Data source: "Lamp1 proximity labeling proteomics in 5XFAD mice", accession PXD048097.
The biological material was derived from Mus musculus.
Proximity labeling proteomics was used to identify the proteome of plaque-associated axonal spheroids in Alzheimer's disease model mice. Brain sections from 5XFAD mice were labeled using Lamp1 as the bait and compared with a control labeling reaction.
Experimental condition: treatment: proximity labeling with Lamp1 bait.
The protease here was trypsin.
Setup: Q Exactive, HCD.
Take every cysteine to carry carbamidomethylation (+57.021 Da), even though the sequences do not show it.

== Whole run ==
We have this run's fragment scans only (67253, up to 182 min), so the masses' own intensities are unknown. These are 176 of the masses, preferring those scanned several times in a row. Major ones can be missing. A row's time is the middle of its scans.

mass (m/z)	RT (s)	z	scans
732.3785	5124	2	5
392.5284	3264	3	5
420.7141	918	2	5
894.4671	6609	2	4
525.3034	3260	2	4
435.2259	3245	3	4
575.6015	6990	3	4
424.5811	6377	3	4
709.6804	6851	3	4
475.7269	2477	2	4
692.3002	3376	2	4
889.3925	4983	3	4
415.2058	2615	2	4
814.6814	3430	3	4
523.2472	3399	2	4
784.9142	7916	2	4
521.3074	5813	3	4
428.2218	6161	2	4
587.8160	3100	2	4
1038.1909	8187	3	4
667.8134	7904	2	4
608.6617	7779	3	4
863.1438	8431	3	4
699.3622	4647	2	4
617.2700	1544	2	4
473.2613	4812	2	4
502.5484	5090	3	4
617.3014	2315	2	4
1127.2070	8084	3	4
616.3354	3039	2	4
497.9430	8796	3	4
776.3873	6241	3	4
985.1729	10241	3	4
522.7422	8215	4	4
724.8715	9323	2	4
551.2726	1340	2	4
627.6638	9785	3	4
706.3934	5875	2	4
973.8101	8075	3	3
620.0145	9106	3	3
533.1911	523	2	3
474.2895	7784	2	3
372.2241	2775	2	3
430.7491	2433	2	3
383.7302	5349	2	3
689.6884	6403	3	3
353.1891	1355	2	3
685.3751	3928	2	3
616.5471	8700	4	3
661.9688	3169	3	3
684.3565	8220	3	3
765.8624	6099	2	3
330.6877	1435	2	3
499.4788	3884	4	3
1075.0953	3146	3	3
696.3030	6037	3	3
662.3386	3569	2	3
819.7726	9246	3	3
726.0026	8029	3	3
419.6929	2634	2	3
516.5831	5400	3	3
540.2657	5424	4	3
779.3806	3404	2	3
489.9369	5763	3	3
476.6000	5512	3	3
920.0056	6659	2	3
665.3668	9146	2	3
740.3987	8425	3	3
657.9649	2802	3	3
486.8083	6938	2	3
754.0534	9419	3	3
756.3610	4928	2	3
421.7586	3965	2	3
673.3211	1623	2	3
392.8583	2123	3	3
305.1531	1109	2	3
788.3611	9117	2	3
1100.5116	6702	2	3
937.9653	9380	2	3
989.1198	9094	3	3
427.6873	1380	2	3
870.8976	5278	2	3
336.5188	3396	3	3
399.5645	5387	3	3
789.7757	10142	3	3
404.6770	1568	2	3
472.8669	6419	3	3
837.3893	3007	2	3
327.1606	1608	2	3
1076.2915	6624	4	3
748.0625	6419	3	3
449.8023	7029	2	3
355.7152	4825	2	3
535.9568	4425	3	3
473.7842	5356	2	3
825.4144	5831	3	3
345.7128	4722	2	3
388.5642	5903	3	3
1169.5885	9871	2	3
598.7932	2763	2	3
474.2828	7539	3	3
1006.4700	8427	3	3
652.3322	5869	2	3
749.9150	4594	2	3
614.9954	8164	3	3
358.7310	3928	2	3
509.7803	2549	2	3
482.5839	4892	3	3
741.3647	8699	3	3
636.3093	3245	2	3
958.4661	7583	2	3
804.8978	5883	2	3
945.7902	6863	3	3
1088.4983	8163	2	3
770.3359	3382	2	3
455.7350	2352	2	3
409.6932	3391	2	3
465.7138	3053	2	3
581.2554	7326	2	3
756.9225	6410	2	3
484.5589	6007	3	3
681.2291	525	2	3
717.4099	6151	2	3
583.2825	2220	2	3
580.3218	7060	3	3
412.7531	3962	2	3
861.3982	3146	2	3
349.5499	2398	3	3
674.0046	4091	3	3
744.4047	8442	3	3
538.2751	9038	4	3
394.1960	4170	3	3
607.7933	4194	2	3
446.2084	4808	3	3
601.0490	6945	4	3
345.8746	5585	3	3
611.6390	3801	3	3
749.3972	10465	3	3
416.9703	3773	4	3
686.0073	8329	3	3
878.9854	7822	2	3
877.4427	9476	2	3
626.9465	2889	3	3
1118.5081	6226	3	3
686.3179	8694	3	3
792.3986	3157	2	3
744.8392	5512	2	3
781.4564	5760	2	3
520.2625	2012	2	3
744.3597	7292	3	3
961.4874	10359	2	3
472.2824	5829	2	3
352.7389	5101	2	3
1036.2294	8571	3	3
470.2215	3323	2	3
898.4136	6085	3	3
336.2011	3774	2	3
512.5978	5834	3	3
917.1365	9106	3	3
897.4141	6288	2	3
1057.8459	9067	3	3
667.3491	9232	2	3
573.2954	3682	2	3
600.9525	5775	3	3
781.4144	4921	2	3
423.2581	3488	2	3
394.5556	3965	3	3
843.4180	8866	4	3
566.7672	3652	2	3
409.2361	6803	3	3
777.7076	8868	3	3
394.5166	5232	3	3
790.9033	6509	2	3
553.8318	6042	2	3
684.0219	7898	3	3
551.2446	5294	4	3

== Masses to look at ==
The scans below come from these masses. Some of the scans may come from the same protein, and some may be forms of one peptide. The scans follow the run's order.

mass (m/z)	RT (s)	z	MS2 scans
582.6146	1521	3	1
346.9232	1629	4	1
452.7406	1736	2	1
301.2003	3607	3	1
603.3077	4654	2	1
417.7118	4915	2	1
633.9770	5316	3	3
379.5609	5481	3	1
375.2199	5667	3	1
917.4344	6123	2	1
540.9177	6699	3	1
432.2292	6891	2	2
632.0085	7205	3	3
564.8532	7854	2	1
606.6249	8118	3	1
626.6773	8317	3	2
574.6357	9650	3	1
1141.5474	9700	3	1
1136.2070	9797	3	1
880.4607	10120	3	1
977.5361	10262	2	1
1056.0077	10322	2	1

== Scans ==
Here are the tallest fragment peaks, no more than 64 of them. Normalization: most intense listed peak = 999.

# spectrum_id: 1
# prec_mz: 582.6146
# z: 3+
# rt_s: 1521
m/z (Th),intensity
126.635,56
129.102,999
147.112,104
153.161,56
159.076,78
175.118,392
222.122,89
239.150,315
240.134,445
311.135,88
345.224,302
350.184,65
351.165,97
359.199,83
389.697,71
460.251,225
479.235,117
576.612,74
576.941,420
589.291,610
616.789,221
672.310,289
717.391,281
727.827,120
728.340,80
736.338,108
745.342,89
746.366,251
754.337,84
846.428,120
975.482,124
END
Matched peaks:
  175.118 y1
  345.224 y3
  460.251 y4
  589.291 y5
  717.391 y6
  359.199 y6²⁺
  846.428 y7
  975.482 y8
  616.789 y11²⁺
  745.342 y13²⁺
  479.235 y8-H2O²⁺
  672.310 y12-NH3²⁺
  736.338 y13-H2O²⁺
  239.150 b2-H2O
  240.134 b2-NH3
  754.337 b7-NH3
  727.827 b13-H2O²⁺
  576.612 parent-H2O³⁺
  576.941 parent-NH3³⁺
Peptide candidates:
  QKEQAGEEEKEDAVR (almost certain)

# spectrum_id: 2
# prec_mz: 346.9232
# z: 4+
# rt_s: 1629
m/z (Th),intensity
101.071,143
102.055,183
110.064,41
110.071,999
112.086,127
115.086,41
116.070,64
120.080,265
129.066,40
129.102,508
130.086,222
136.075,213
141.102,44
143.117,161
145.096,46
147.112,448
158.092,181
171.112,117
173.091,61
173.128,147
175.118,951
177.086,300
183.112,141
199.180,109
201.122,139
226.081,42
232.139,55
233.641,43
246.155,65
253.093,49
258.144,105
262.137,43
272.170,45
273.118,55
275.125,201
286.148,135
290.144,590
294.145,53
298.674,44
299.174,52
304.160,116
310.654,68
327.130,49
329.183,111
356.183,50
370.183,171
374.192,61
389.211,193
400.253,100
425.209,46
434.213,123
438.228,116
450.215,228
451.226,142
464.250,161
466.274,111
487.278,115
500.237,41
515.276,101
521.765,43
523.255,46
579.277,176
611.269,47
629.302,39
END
Matched peaks:
  175.118 y1
  290.144 y2
  389.211 y3
  275.125 b2
  374.192 b3
  487.278 b4
  370.183 b6²⁺
  434.213 b7²⁺
  158.092 y1-NH3
  273.118 y2-NH3
  500.237 y4-H2O
  356.183 b3-H2O
  425.209 b7-H2O²⁺
  101.071 imm. Q
  102.055 imm. E
  110.071 imm. H
  112.086 imm. R-NH3
Peptide candidates:
  HHVLHDQEVDR (almost certain)

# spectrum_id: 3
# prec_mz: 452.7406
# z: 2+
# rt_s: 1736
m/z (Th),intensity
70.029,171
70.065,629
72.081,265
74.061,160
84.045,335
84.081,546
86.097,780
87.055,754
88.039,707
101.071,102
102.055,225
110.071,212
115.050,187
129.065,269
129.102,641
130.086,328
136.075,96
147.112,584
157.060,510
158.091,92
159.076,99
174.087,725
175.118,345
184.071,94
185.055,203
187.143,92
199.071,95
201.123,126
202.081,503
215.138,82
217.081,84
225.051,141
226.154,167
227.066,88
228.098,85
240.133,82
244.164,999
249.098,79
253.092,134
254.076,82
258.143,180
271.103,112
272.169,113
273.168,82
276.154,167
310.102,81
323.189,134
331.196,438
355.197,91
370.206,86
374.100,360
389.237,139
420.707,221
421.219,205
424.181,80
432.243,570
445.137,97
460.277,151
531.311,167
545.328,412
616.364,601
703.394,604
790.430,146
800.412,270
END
Matched peaks:
  147.112 y1
  244.164 y2
  331.196 y3
  432.243 y4
  545.328 y5
  273.168 y5²⁺
  616.364 y6
  703.394 y7
  790.430 y8
  202.081 b2
  129.102 y1-H2O
  130.086 y1-NH3
  226.154 y2-H2O
  184.071 b2-H2O
  185.055 b2-NH3
  271.103 b3-H2O
  87.055 a1
  174.087 a2
  159.076 SA internal
  187.143 IT-CO internal
  215.138 IT internal
  70.065 imm. P
  74.061 imm. T
  84.081 imm. K-NH3
  86.097 imm. L/I
Peptide candidates:
  NSSAITSPK (almost certain)

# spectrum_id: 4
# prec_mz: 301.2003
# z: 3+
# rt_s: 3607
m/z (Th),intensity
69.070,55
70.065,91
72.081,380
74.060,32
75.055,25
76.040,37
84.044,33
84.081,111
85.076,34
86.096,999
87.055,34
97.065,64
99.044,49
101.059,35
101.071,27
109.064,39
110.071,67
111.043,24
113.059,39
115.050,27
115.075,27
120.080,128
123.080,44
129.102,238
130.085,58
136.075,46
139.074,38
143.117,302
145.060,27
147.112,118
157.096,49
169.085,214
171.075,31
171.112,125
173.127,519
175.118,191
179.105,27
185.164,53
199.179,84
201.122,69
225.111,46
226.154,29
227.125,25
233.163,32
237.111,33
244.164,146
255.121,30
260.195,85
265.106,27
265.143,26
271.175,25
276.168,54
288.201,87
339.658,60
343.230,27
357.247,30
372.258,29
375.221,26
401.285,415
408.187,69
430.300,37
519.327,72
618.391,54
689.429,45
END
Matched peaks:
  147.112 y1
  74.060 y1²⁺
  244.164 y2
  372.258 y3
  519.327 y4
  618.391 y5
  689.429 y6
  129.102 y1-H2O
  130.085 y1-NH3
  226.154 y2-H2O
  185.164 a2
  70.065 imm. P
  72.081 imm. V
  84.081 imm. K-NH3
  86.096 imm. L/I
  120.080 imm. F
Peptide candidates:
  IVAVFKPK (almost certain)

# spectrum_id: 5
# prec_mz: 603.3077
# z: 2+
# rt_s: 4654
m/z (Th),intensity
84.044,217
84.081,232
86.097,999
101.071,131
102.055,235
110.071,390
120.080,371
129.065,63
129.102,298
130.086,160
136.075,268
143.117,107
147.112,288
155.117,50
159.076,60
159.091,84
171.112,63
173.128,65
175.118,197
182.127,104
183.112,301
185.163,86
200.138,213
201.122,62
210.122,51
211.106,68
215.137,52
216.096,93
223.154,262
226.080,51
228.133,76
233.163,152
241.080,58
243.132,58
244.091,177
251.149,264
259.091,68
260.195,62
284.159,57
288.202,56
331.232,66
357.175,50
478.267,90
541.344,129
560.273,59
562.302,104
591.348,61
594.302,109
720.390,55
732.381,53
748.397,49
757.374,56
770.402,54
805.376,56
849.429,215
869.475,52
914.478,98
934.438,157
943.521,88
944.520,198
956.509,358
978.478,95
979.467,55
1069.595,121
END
Matched peaks:
  147.112 y1
  260.195 y2
  331.232 y3
  478.267 y4
  591.348 y5
  720.390 y6
  849.429 y7
  978.478 y8
  228.133 b2
  357.175 b3
  129.102 y1-H2O
  130.086 y1-NH3
  914.478 y8-CH4SO
  210.122 b2-H2O
  211.106 b2-NH3
  101.071 a1
  200.138 a2
  594.302 parent-H2O²⁺
  84.044 imm. E-H2O
  84.081 imm. K-NH3
  86.097 imm. L/I
  102.055 imm. E
Peptide candidates:
  QVEEEIM[+15.9949]ALK (almost certain)

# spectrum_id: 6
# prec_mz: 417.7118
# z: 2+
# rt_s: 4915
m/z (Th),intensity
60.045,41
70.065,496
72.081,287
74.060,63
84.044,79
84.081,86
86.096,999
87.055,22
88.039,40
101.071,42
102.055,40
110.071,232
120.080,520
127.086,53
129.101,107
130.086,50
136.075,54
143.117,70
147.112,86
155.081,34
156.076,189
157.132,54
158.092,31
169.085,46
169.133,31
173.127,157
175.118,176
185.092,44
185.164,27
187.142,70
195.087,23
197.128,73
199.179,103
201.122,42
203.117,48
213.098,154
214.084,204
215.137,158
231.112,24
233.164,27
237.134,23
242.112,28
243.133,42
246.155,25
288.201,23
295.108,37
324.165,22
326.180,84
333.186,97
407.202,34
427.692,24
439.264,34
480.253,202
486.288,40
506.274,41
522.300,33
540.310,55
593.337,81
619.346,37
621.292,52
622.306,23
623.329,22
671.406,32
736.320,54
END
Matched peaks:
  156.076 y1
  213.098 y2
  326.180 y3
  439.264 y4
  540.310 y5
  295.108 b2
  195.087 y2-H2O
  522.300 y5-H2O
  231.112 b2-CH4SO
  74.060 imm. T
  86.096 imm. L/I
  110.071 imm. H
  120.080 imm. F
Peptide candidates:
  FM[+15.9949]TLLGH (more likely than not)

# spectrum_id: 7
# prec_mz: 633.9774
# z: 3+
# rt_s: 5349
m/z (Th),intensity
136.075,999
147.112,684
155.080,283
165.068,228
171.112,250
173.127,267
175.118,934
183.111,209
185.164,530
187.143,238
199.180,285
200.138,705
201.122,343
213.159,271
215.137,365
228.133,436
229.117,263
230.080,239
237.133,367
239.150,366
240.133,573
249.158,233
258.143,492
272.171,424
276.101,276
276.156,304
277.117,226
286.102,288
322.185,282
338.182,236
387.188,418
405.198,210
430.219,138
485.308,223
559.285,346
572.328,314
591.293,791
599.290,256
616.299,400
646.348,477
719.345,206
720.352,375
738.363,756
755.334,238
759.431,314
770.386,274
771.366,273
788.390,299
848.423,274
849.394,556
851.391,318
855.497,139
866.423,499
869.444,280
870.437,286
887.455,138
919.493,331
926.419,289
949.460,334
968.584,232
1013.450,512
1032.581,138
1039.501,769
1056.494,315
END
Matched peaks:
  147.112 y1
  276.156 y2
  405.198 y3
  591.293 y5
  738.363 y6
  866.423 y7
  1013.450 y8
  788.390 b7
  887.455 b8
  258.143 y2-H2O
  387.188 y3-H2O
  720.352 y6-H2O
  848.423 y7-H2O
  849.394 y7-NH3
  949.460 y8-CH4SO
  239.150 b2-H2O
  240.133 b2-NH3
  616.299 b5-H2O
  770.386 b7-H2O
  771.366 b7-NH3
  869.444 b8-H2O
  870.437 b8-NH3
Peptide candidates:
  QKFETPGVM[+15.9949]QFSVEEK (almost certain)

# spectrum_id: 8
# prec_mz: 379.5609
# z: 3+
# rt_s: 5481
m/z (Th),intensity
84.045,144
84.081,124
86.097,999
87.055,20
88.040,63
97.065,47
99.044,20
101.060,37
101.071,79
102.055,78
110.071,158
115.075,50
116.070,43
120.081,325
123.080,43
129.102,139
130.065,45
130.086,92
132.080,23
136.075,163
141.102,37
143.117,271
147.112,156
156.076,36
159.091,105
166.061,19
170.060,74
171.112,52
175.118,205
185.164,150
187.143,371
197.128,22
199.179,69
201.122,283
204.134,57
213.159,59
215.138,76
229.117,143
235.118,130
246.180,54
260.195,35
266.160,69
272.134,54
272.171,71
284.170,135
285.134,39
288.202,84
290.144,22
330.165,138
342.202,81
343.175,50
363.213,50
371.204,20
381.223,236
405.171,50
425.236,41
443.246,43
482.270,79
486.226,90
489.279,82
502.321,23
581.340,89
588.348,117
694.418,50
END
Matched peaks:
  147.112 y1
  284.170 y2
  381.223 y3
  482.270 y4
  581.340 y5
  694.418 y6
  215.138 b2
  330.165 b3
  443.246 b4
  129.102 y1-H2O
  130.086 y1-NH3
  266.160 y2-H2O
  363.213 y3-H2O
  197.128 b2-H2O
  425.236 b4-H2O
  187.143 a2
  342.202 LDL internal
  84.081 imm. K-NH3
  86.097 imm. L/I
  88.040 imm. D
  110.071 imm. H
Peptide candidates:
  TLDLLVTPHK (almost certain)

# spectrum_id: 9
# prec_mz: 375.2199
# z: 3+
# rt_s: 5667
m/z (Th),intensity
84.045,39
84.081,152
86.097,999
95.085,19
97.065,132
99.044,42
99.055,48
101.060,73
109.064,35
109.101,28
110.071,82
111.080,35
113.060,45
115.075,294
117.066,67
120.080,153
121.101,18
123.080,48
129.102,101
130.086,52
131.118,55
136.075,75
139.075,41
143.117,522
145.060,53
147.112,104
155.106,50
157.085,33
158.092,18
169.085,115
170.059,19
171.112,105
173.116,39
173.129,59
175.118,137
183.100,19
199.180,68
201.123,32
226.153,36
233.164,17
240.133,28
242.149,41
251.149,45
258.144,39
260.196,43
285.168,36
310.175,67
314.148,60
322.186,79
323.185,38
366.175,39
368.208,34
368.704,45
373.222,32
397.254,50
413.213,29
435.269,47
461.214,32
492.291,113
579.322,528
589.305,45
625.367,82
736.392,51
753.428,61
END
Matched peaks:
  147.112 y1
  260.196 y2
  397.254 y3
  625.367 y5
  753.428 y6
  145.060 b2
  258.144 b3
  129.102 y1-H2O
  130.086 y1-NH3
  736.392 y6-NH3
  368.208 y6-H2O²⁺
  368.704 y6-NH3²⁺
  240.133 b3-H2O
  117.066 a2
  366.175 EVH internal
  84.045 imm. E-H2O
  84.081 imm. K-NH3
  86.097 imm. L/I
  110.071 imm. H
Peptide candidates:
  GSILQEVHLK (almost certain)

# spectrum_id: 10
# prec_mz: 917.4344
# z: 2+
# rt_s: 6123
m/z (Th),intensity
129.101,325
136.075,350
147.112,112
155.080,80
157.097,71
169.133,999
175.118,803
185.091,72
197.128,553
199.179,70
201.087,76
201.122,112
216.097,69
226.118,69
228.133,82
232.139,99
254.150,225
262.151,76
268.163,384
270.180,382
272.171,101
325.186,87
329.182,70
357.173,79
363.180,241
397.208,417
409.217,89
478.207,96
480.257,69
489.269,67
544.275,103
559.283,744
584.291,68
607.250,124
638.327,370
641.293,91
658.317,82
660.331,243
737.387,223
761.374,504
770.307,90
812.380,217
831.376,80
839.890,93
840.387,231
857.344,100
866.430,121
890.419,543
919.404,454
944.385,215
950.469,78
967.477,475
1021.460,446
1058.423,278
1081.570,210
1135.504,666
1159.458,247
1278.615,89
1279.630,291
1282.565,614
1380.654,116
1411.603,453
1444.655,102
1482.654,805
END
Matched peaks:
  175.118 y1
  262.151 y2
  409.217 y3
  480.257 y4
  638.327 y6
  737.387 y7
  866.430 y8
  967.477 y9
  607.250 b6
  950.469 y9-NH3
Peptide candidates:
  STTTTDM[+15.9949]ITEVGTAFSR (almost certain)

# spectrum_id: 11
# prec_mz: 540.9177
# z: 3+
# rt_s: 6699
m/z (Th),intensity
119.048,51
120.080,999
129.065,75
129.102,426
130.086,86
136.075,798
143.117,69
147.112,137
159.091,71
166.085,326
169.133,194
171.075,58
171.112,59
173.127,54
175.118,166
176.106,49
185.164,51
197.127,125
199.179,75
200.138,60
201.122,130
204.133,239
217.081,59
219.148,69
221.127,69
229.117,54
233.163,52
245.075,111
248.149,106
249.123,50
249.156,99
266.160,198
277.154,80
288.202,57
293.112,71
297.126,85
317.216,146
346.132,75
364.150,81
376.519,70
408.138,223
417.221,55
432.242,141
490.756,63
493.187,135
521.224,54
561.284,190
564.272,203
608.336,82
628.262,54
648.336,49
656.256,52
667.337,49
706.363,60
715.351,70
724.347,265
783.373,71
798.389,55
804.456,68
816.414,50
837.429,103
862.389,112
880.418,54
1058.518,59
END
Matched peaks:
  147.112 y1
  204.133 y2
  317.216 y3
  432.242 y4
  561.284 y5
  724.347 y6
  837.429 y7
  249.123 b2
  364.150 b3
  493.187 b4
  656.256 b5
  129.102 y1-H2O
  130.086 y1-NH3
  221.127 a2
  628.262 a5
  143.117 IG-CO internal
  171.112 IG internal
  201.122 DI-CO internal
  217.081 TD internal
  229.117 DI internal
  245.075 DE internal
  249.156 LY-CO internal
  277.154 LY internal
  293.112 EY internal
  408.138 DEY internal
  521.224 LYED internal
  120.080 imm. F
  136.075 imm. Y
Peptide candidates:
  FTDEYQLYEDIGK (almost certain)

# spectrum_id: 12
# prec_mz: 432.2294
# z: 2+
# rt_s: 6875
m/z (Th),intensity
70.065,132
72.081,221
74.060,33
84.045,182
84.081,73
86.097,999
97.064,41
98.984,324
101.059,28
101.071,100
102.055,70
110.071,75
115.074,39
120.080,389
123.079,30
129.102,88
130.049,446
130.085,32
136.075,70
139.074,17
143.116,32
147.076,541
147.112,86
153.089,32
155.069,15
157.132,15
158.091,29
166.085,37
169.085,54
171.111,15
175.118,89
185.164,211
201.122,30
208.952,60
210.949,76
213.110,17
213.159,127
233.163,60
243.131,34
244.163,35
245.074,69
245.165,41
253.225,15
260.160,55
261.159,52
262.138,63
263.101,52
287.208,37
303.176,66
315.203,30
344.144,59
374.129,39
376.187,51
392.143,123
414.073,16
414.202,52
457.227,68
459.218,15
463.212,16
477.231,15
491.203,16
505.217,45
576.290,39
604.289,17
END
Matched peaks:
  147.076 y1
  260.160 y2
  213.159 b2
  457.227 b4
  604.289 b5
  130.049 y1-NH3
  243.131 y2-NH3
  185.164 a2
  233.163 FL-CO internal
  245.074 ED internal
  261.159 FL internal
  263.101 DF internal
  344.144 VED internal
  376.187 DFL internal
  392.143 EDF internal
  72.081 imm. V
  84.045 imm. E-H2O
  86.097 imm. L/I
  101.071 imm. Q
  102.055 imm. E
  120.080 imm. F
Peptide candidates:
  LVEDFLQ (highly likely)

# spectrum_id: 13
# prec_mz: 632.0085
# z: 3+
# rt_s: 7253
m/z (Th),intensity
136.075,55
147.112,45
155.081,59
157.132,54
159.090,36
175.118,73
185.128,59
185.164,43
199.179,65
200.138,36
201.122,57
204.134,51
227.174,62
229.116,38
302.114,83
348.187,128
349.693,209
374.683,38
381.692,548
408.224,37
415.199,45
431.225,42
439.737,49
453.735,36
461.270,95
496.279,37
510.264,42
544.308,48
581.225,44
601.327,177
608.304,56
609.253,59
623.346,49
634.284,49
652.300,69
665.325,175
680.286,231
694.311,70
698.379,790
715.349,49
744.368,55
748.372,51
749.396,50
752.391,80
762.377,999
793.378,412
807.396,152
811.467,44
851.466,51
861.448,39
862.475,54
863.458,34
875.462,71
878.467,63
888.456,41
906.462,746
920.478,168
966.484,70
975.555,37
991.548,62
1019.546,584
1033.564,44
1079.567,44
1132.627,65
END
Matched peaks:
  147.112 y1
  204.134 y2
  348.187 y4
  461.270 y5
  608.304 y6
  665.325 y7
  762.377 y8
  381.692 y8²⁺
  875.462 y9
  793.378 b8
  906.462 b9
  453.735 b9²⁺
  1019.546 b10
  1132.627 b11
  544.308 y6-CH4SO
  601.327 y7-CH4SO
  698.379 y8-CH4SO
  744.368 y8-H2O
  349.693 y8-CH4SO²⁺
  811.467 y9-CH4SO
  888.456 b9-H2O
  878.467 a9
  991.548 a10
  155.081 PG internal
  157.132 AI-CO internal
  185.128 AI internal
  199.179 IL-CO internal
  227.174 IL internal
  302.114 PGM[+15.9949] internal
  415.199 LPGM[+15.9949] internal
Peptide candidates:
  VGEGEHAILLLPGM[+15.9949]LGSGK (almost certain)

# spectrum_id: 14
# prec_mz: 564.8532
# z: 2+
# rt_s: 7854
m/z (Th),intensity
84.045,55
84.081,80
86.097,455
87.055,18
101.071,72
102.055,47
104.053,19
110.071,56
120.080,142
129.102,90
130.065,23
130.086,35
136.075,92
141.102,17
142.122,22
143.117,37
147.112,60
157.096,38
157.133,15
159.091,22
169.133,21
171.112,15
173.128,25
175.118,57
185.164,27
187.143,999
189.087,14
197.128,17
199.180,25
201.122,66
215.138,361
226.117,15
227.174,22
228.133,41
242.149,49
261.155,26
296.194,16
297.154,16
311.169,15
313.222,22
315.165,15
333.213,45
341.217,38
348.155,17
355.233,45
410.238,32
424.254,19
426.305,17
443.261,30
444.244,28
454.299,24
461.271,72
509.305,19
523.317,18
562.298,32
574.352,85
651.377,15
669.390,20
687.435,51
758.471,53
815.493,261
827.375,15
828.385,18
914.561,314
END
Matched peaks:
  147.112 y1
  333.213 y3
  461.271 y4
  574.352 y5
  687.435 y6
  758.471 y7
  815.493 y8
  914.561 y9
  215.138 b2
  129.102 y1-H2O
  130.086 y1-NH3
  443.261 y4-H2O
  444.244 y4-NH3
  197.128 b2-H2O
  296.194 b3-H2O
  424.254 b5-H2O
  187.143 a2
  157.096 VG internal
  199.180 LI-CO internal
  227.174 LI internal
  228.133 VGA internal
  242.149 IQ internal
  297.154 QSV-H2O internal
  315.165 QSV internal
  341.217 IVGA internal
  355.233 LIQ internal
  84.045 imm. Q-NH3
  84.081 imm. K-NH3
  86.097 imm. L/I
  101.071 imm. Q
Peptide candidates:
  TIVGALIQSVK (almost certain)

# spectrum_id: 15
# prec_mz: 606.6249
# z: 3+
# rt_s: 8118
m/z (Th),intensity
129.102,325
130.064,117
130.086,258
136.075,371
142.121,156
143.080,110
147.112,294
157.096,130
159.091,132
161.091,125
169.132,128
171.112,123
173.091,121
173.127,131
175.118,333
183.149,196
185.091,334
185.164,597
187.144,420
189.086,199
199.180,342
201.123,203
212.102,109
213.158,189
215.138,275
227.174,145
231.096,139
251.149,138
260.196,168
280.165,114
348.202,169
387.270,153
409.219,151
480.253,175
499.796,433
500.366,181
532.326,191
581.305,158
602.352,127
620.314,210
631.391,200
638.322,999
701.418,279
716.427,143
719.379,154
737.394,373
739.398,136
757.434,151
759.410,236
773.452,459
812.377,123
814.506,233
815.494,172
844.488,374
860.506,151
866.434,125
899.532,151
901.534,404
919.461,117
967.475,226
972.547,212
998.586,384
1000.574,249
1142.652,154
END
Compared with scan 10, the neutral mass is about 16.00 Da lighter. The peaks in common include scan 10's y1, y3, y4, y6, y7, y8 and y9.
Matched peaks:
  175.118 y1
  409.219 y3
  480.253 y4
  581.305 y5
  638.322 y6
  737.394 y7
  866.434 y8
  967.475 y9
  189.086 b2
  620.314 y6-H2O
  719.379 y7-H2O
  161.091 a2
Peptide candidates:
  STTTTDMITEVGTAFSR (almost certain)
Likely interfering peptide: VLPSIVNEVLK (2+, m/z 605.87): y1 147.112, b2 213.158, y2 260.196, y5 602.352, y6 701.418, y8 901.534, y9 998.586

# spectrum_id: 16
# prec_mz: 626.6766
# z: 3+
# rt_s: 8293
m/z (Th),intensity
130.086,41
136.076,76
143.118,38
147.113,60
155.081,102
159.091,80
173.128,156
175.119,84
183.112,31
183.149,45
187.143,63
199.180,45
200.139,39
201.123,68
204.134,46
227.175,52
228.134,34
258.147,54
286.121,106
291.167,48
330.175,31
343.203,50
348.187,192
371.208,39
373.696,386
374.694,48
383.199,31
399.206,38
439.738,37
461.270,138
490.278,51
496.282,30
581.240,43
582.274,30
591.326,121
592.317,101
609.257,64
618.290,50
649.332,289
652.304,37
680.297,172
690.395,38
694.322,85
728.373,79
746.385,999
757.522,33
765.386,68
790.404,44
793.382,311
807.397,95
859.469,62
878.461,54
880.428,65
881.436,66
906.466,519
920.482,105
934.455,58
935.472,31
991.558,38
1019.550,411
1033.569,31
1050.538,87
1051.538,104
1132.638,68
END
Compared with scan 13, the neutral mass is about 16.00 Da lighter. The peaks in common include scan 13's b8, b9, b10, b11, y1, y2, y4 and y5. Moved by the same mass, divided by the ion's charge: that scan's y6 to 592.317, y7 to 649.332, y8 to 746.385, y8²⁺ to 373.696, y9 to 859.469.
Matched peaks:
  147.113 y1
  204.134 y2
  291.167 y3
  348.187 y4
  461.270 y5
  592.317 y6
  649.332 y7
  746.385 y8
  373.696 y8²⁺
  859.469 y9
  609.257 b6
  680.297 b7
  793.382 b8
  906.466 b9
  1019.550 b10
  1132.638 b11
  130.086 y1-NH3
  330.175 y4-H2O
  728.373 y8-H2O
  258.147 a3
  652.304 a7
  765.386 a8
  991.558 a10
  155.081 PG internal
  199.180 IL-CO internal
  227.175 IL internal
  286.121 PGM internal
  399.206 LPGM internal
Peptide candidates:
  VGEGEHAILLLPGMLGSGK (almost certain)

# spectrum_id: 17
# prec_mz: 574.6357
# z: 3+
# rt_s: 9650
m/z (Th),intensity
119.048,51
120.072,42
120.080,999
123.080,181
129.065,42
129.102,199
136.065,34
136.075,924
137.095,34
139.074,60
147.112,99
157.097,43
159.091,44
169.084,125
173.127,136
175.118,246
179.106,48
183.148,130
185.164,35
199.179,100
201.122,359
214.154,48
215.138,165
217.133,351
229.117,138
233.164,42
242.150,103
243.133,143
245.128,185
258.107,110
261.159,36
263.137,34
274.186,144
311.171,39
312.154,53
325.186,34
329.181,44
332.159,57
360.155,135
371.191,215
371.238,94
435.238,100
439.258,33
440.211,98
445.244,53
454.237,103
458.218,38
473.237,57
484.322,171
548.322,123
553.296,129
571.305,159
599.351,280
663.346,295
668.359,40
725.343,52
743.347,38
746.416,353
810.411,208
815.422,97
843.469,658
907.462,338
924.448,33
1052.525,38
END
Matched peaks:
  175.118 y1
  435.238 y3
  548.322 y4
  663.346 y5
  810.411 y6
  907.462 y7
  454.237 y7²⁺
  243.133 b2
  371.191 b3
  571.305 b5
  668.359 b6
  815.422 b7
  371.238 y3-CH4SO
  484.322 y4-CH4SO
  599.351 y5-CH4SO
  746.416 y6-CH4SO
  843.469 y7-CH4SO
  553.296 b5-H2O
  215.138 a2
  311.171 QIS-H2O internal
  329.181 QIS internal
  332.159 SPF internal
  360.155 PFD internal
  445.244 ISPF internal
  473.237 PFDL internal
  120.080 imm. F
Peptide candidates:
  LEQISPFPFDLIM[+15.9949]R (almost certain)

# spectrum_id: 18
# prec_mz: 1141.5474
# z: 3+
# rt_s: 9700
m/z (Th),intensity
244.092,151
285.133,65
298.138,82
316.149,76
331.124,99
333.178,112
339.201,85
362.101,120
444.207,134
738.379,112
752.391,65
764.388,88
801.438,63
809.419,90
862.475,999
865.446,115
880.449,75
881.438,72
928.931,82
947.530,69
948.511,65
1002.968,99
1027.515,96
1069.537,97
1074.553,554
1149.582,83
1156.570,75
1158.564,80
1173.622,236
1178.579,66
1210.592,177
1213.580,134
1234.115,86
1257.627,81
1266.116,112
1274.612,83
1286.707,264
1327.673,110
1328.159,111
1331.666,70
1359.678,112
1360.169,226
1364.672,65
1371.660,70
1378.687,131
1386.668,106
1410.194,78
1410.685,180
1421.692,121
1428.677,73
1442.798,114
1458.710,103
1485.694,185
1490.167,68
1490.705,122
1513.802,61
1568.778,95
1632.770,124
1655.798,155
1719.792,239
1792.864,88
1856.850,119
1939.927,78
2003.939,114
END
Matched peaks:
  764.388 y6
  865.446 y7
  1069.537 y9
  1156.570 y10
  1213.580 y11
  1371.660 y13
  1428.677 y14
  1485.694 y15
  1632.770 y16
  1719.792 y17
  1856.850 y18
  928.931 y18²⁺
  2003.939 y19
  1210.592 y23²⁺
  1274.612 y24²⁺
  1359.678 y26²⁺
  1410.194 y27²⁺
  316.149 b3
  444.207 b4
  948.511 y8-CH4SO
  1149.582 y11-CH4SO
  1364.672 y14-CH4SO
  1410.685 y14-H2O
  1421.692 y15-CH4SO
  1568.778 y16-CH4SO
  1655.798 y17-CH4SO
  1792.864 y18-CH4SO
  1939.927 y19-CH4SO
  1266.116 y24-NH3²⁺
  1327.673 y26-CH4SO²⁺
  298.138 b3-H2O
  331.124 SDQ internal
  1360.169 y26²⁺ isotope
Peptide candidates:
  LSDQCTGLQGFLVFHSFGGGTGSGFTSLLM[+15.9949]ER (almost certain)
Likely interfering peptide: ALQDPNVAAFMVEPIQGEAGVIVPDPGYLTGVR (3+, m/z 1141.93): b7 738.379, b8 809.419, y8 862.475, b9 880.449, b10 1027.515, y10 1074.553, b11 1158.564, y11 1173.622, b12 1257.627, y12 1286.707, b13 1386.668, y14 1442.798

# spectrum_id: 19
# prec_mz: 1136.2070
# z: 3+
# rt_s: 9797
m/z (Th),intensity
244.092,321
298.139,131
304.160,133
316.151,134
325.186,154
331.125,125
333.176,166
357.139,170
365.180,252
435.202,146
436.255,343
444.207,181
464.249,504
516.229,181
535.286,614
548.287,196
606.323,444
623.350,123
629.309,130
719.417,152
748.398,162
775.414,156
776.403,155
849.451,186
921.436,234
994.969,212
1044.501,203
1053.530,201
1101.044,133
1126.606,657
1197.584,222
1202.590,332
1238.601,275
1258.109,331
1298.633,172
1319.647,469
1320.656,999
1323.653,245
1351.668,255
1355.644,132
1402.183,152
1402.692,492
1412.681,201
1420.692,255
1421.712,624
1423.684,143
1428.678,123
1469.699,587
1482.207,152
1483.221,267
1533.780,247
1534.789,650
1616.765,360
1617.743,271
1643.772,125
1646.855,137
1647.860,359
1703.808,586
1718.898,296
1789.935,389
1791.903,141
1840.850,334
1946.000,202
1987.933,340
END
Relative to scan 18, this peptide measures about 16.02 Da lighter. Recurring here: scan 18's b3 and b4. Shifted by that mass: that scan's y9 to 1053.530, y11 to 1197.584, y13 to 1355.644, y14 to 1412.681, y15 to 1469.699.
Matched peaks:
  304.160 y2
  435.202 y3
  548.287 y4
  748.398 y6
  849.451 y7
  1053.530 y9
  1197.584 y11
  1298.633 y12
  1355.644 y13
  1412.681 y14
  1469.699 y15
  1616.765 y16
  1840.850 y18
  1987.933 y19
  1202.590 y23²⁺
  1351.668 y26²⁺
  1402.183 y27²⁺
  1482.207 y28²⁺
  316.151 b3
  444.207 b4
  1703.808 b15
  1258.109 y24-NH3²⁺
  298.139 b3-H2O
  331.125 SDQ internal
  1402.692 y27²⁺ isotope
Peptide candidates:
  LSDQCTGLQGFLVFHSFGGGTGSGFTSLLMER (almost certain)

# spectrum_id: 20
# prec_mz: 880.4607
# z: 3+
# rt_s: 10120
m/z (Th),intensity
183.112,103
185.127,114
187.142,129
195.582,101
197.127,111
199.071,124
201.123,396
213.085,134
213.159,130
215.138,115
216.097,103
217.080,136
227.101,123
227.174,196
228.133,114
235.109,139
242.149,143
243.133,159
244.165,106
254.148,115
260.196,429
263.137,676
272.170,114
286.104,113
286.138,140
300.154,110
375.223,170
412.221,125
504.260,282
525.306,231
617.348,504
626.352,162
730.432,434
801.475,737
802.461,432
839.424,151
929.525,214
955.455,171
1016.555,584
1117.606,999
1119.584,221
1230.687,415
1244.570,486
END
Matched peaks:
  260.196 y2
  375.223 y3
  504.260 y4
  617.348 y5
  730.432 y6
  801.475 y7
  929.525 y8
  1016.555 y9
  1117.606 y10
  1230.687 y11
  412.221 b5
  525.306 b6
  626.352 b7
  1244.570 b13-H2O
  228.133 a3
  185.127 AL internal
  187.142 IT-CO internal
  197.127 IT-H2O internal
  199.071 TD-H2O internal
  213.159 VI internal
  215.138 IT internal
  216.097 SQ internal
  217.080 TD internal
  227.174 LL internal
  235.109 SF internal
  243.133 LE internal
Peptide candidates:
  GPTGVITTTMTDSFLTSQALLEDLK (highly likely)

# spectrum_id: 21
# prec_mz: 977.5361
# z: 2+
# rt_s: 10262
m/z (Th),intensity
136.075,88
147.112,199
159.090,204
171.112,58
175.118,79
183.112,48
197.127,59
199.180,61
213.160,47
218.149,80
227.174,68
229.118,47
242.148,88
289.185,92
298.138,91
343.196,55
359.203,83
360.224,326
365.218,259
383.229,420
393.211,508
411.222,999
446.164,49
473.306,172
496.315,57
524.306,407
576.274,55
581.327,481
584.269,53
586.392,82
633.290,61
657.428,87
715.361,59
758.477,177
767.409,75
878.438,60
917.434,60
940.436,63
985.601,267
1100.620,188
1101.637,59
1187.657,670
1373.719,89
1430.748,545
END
Matched peaks:
  147.112 y1
  218.149 y2
  289.185 y3
  360.224 y4
  473.306 y5
  586.392 y6
  657.428 y7
  758.477 y8
  985.601 y11
  1100.620 y12
  1187.657 y13
  1373.719 y14
  1430.748 y15
  298.138 b3
  411.222 b4
  524.306 b5
  581.327 b6
  767.409 b7
  343.196 y4-NH3
  393.211 b4-H2O
  183.112 a2
  383.229 a4
  171.112 LG internal
  199.180 LL-CO internal
  227.174 LL internal
  446.164 GWSD internal
  159.090 imm. W
Peptide candidates:
  [-17.0265]-QVSLLGWSDGGITALIAAAK (almost certain)

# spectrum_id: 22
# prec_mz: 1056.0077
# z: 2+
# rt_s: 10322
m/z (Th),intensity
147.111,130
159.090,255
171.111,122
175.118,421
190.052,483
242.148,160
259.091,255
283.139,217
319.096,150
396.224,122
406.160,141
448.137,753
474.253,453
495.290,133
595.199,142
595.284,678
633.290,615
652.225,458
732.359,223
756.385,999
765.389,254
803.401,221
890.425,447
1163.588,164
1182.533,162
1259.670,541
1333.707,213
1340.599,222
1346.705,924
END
Matched peaks:
  147.111 y1
  595.284 y4
  765.389 y6
  1259.670 y11
  1346.705 y12
  190.052 b1
  319.096 b2
  448.137 b3
  595.199 b4
  652.225 b5
  171.111 GI internal
  242.148 QL internal
  259.091 EE internal
  283.139 PGQ internal
  396.224 PGQL internal
  406.160 EEF internal
  495.290 PGQLV internal
  159.090 imm. W
Peptide candidates:
  [+42.0106]-M[+15.9949]EEFGISPGQLVAVFWDK (almost certain)

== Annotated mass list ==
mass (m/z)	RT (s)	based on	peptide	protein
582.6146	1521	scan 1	QKEQAGEEEKEDAVR	Scn2a
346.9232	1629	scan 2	HHVLHDQEVDR	Ogdhl
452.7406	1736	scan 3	NSSAITSPK	Camk2b
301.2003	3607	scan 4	IVAVFKPK	Pi4k2a
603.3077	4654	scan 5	QVEEEIM[+15.9949]ALK	Plec
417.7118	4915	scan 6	FM[+15.9949]TLLGH (uncertain)	Ogdhl, if the peptide is right
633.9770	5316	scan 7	QKFETPGVM[+15.9949]QFSVEEK	Ogdhl
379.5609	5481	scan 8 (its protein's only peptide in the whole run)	TLDLLVTPHK	Cacna1a (rests on one peptide)
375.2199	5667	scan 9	GSILQEVHLK	Wdr11
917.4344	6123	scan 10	STTTTDM[+15.9949]ITEVGTAFSR	Naxd
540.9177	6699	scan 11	FTDEYQLYEDIGK	Camk2b
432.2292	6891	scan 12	LVEDFLQ	Bphl
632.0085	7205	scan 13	VGEGEHAILLLPGM[+15.9949]LGSGK	Bphl
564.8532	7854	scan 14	TIVGALIQSVK	Scn2a (or a close relative)
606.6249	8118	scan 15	STTTTDMITEVGTAFSR	Naxd
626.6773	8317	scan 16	VGEGEHAILLLPGMLGSGK	Bphl
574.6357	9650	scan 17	LEQISPFPFDLIM[+15.9949]R	Ogdhl
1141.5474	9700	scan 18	LSDQCTGLQGFLVFHSFGGGTGSGFTSLLM[+15.9949]ER	Tuba4a
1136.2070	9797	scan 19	LSDQCTGLQGFLVFHSFGGGTGSGFTSLLMER	Tuba4a
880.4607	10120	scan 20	GPTGVITTTMTDSFLTSQALLEDLK	Fdxr
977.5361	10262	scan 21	[-17.0265]-QVSLLGWSDGGITALIAAAK	Bphl
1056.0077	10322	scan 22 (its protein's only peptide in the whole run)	[+42.0106]-M[+15.9949]EEFGISPGQLVAVFWDK	Ciapin1 (rests on one peptide)

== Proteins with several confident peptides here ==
- Scans 1 and 14: 2 peptides of Sodium channel protein type 2 subunit alpha (Scn2a, B1AWN6). These scans cover residues 236-246 and 510-524 of its 2006 residues. 1 of the peptides could also come from a close relative.
- Scans 2, 7 and 17: 3 peptides of 2-oxoglutarate dehydrogenase-like, mitochondrial (Ogdhl, B2RXT3). These scans cover residues 223-238, 674-684 and 916-929 of its 1010 residues. Scan 6 may belong here too.
- Scans 3 and 11: 2 peptides of Calcium/calmodulin-dependent protein kinase type II subunit beta (Camk2b, P28652). These scans cover residues 10-22 and 361-369 of its 542 residues.
- Scans 12, 13, 16 and 21: 3 peptides of Serine hydrolase BPHL (Bphl, Q8R164). These scans cover residues 56-74, 132-151 and 285-291 of its 291 residues.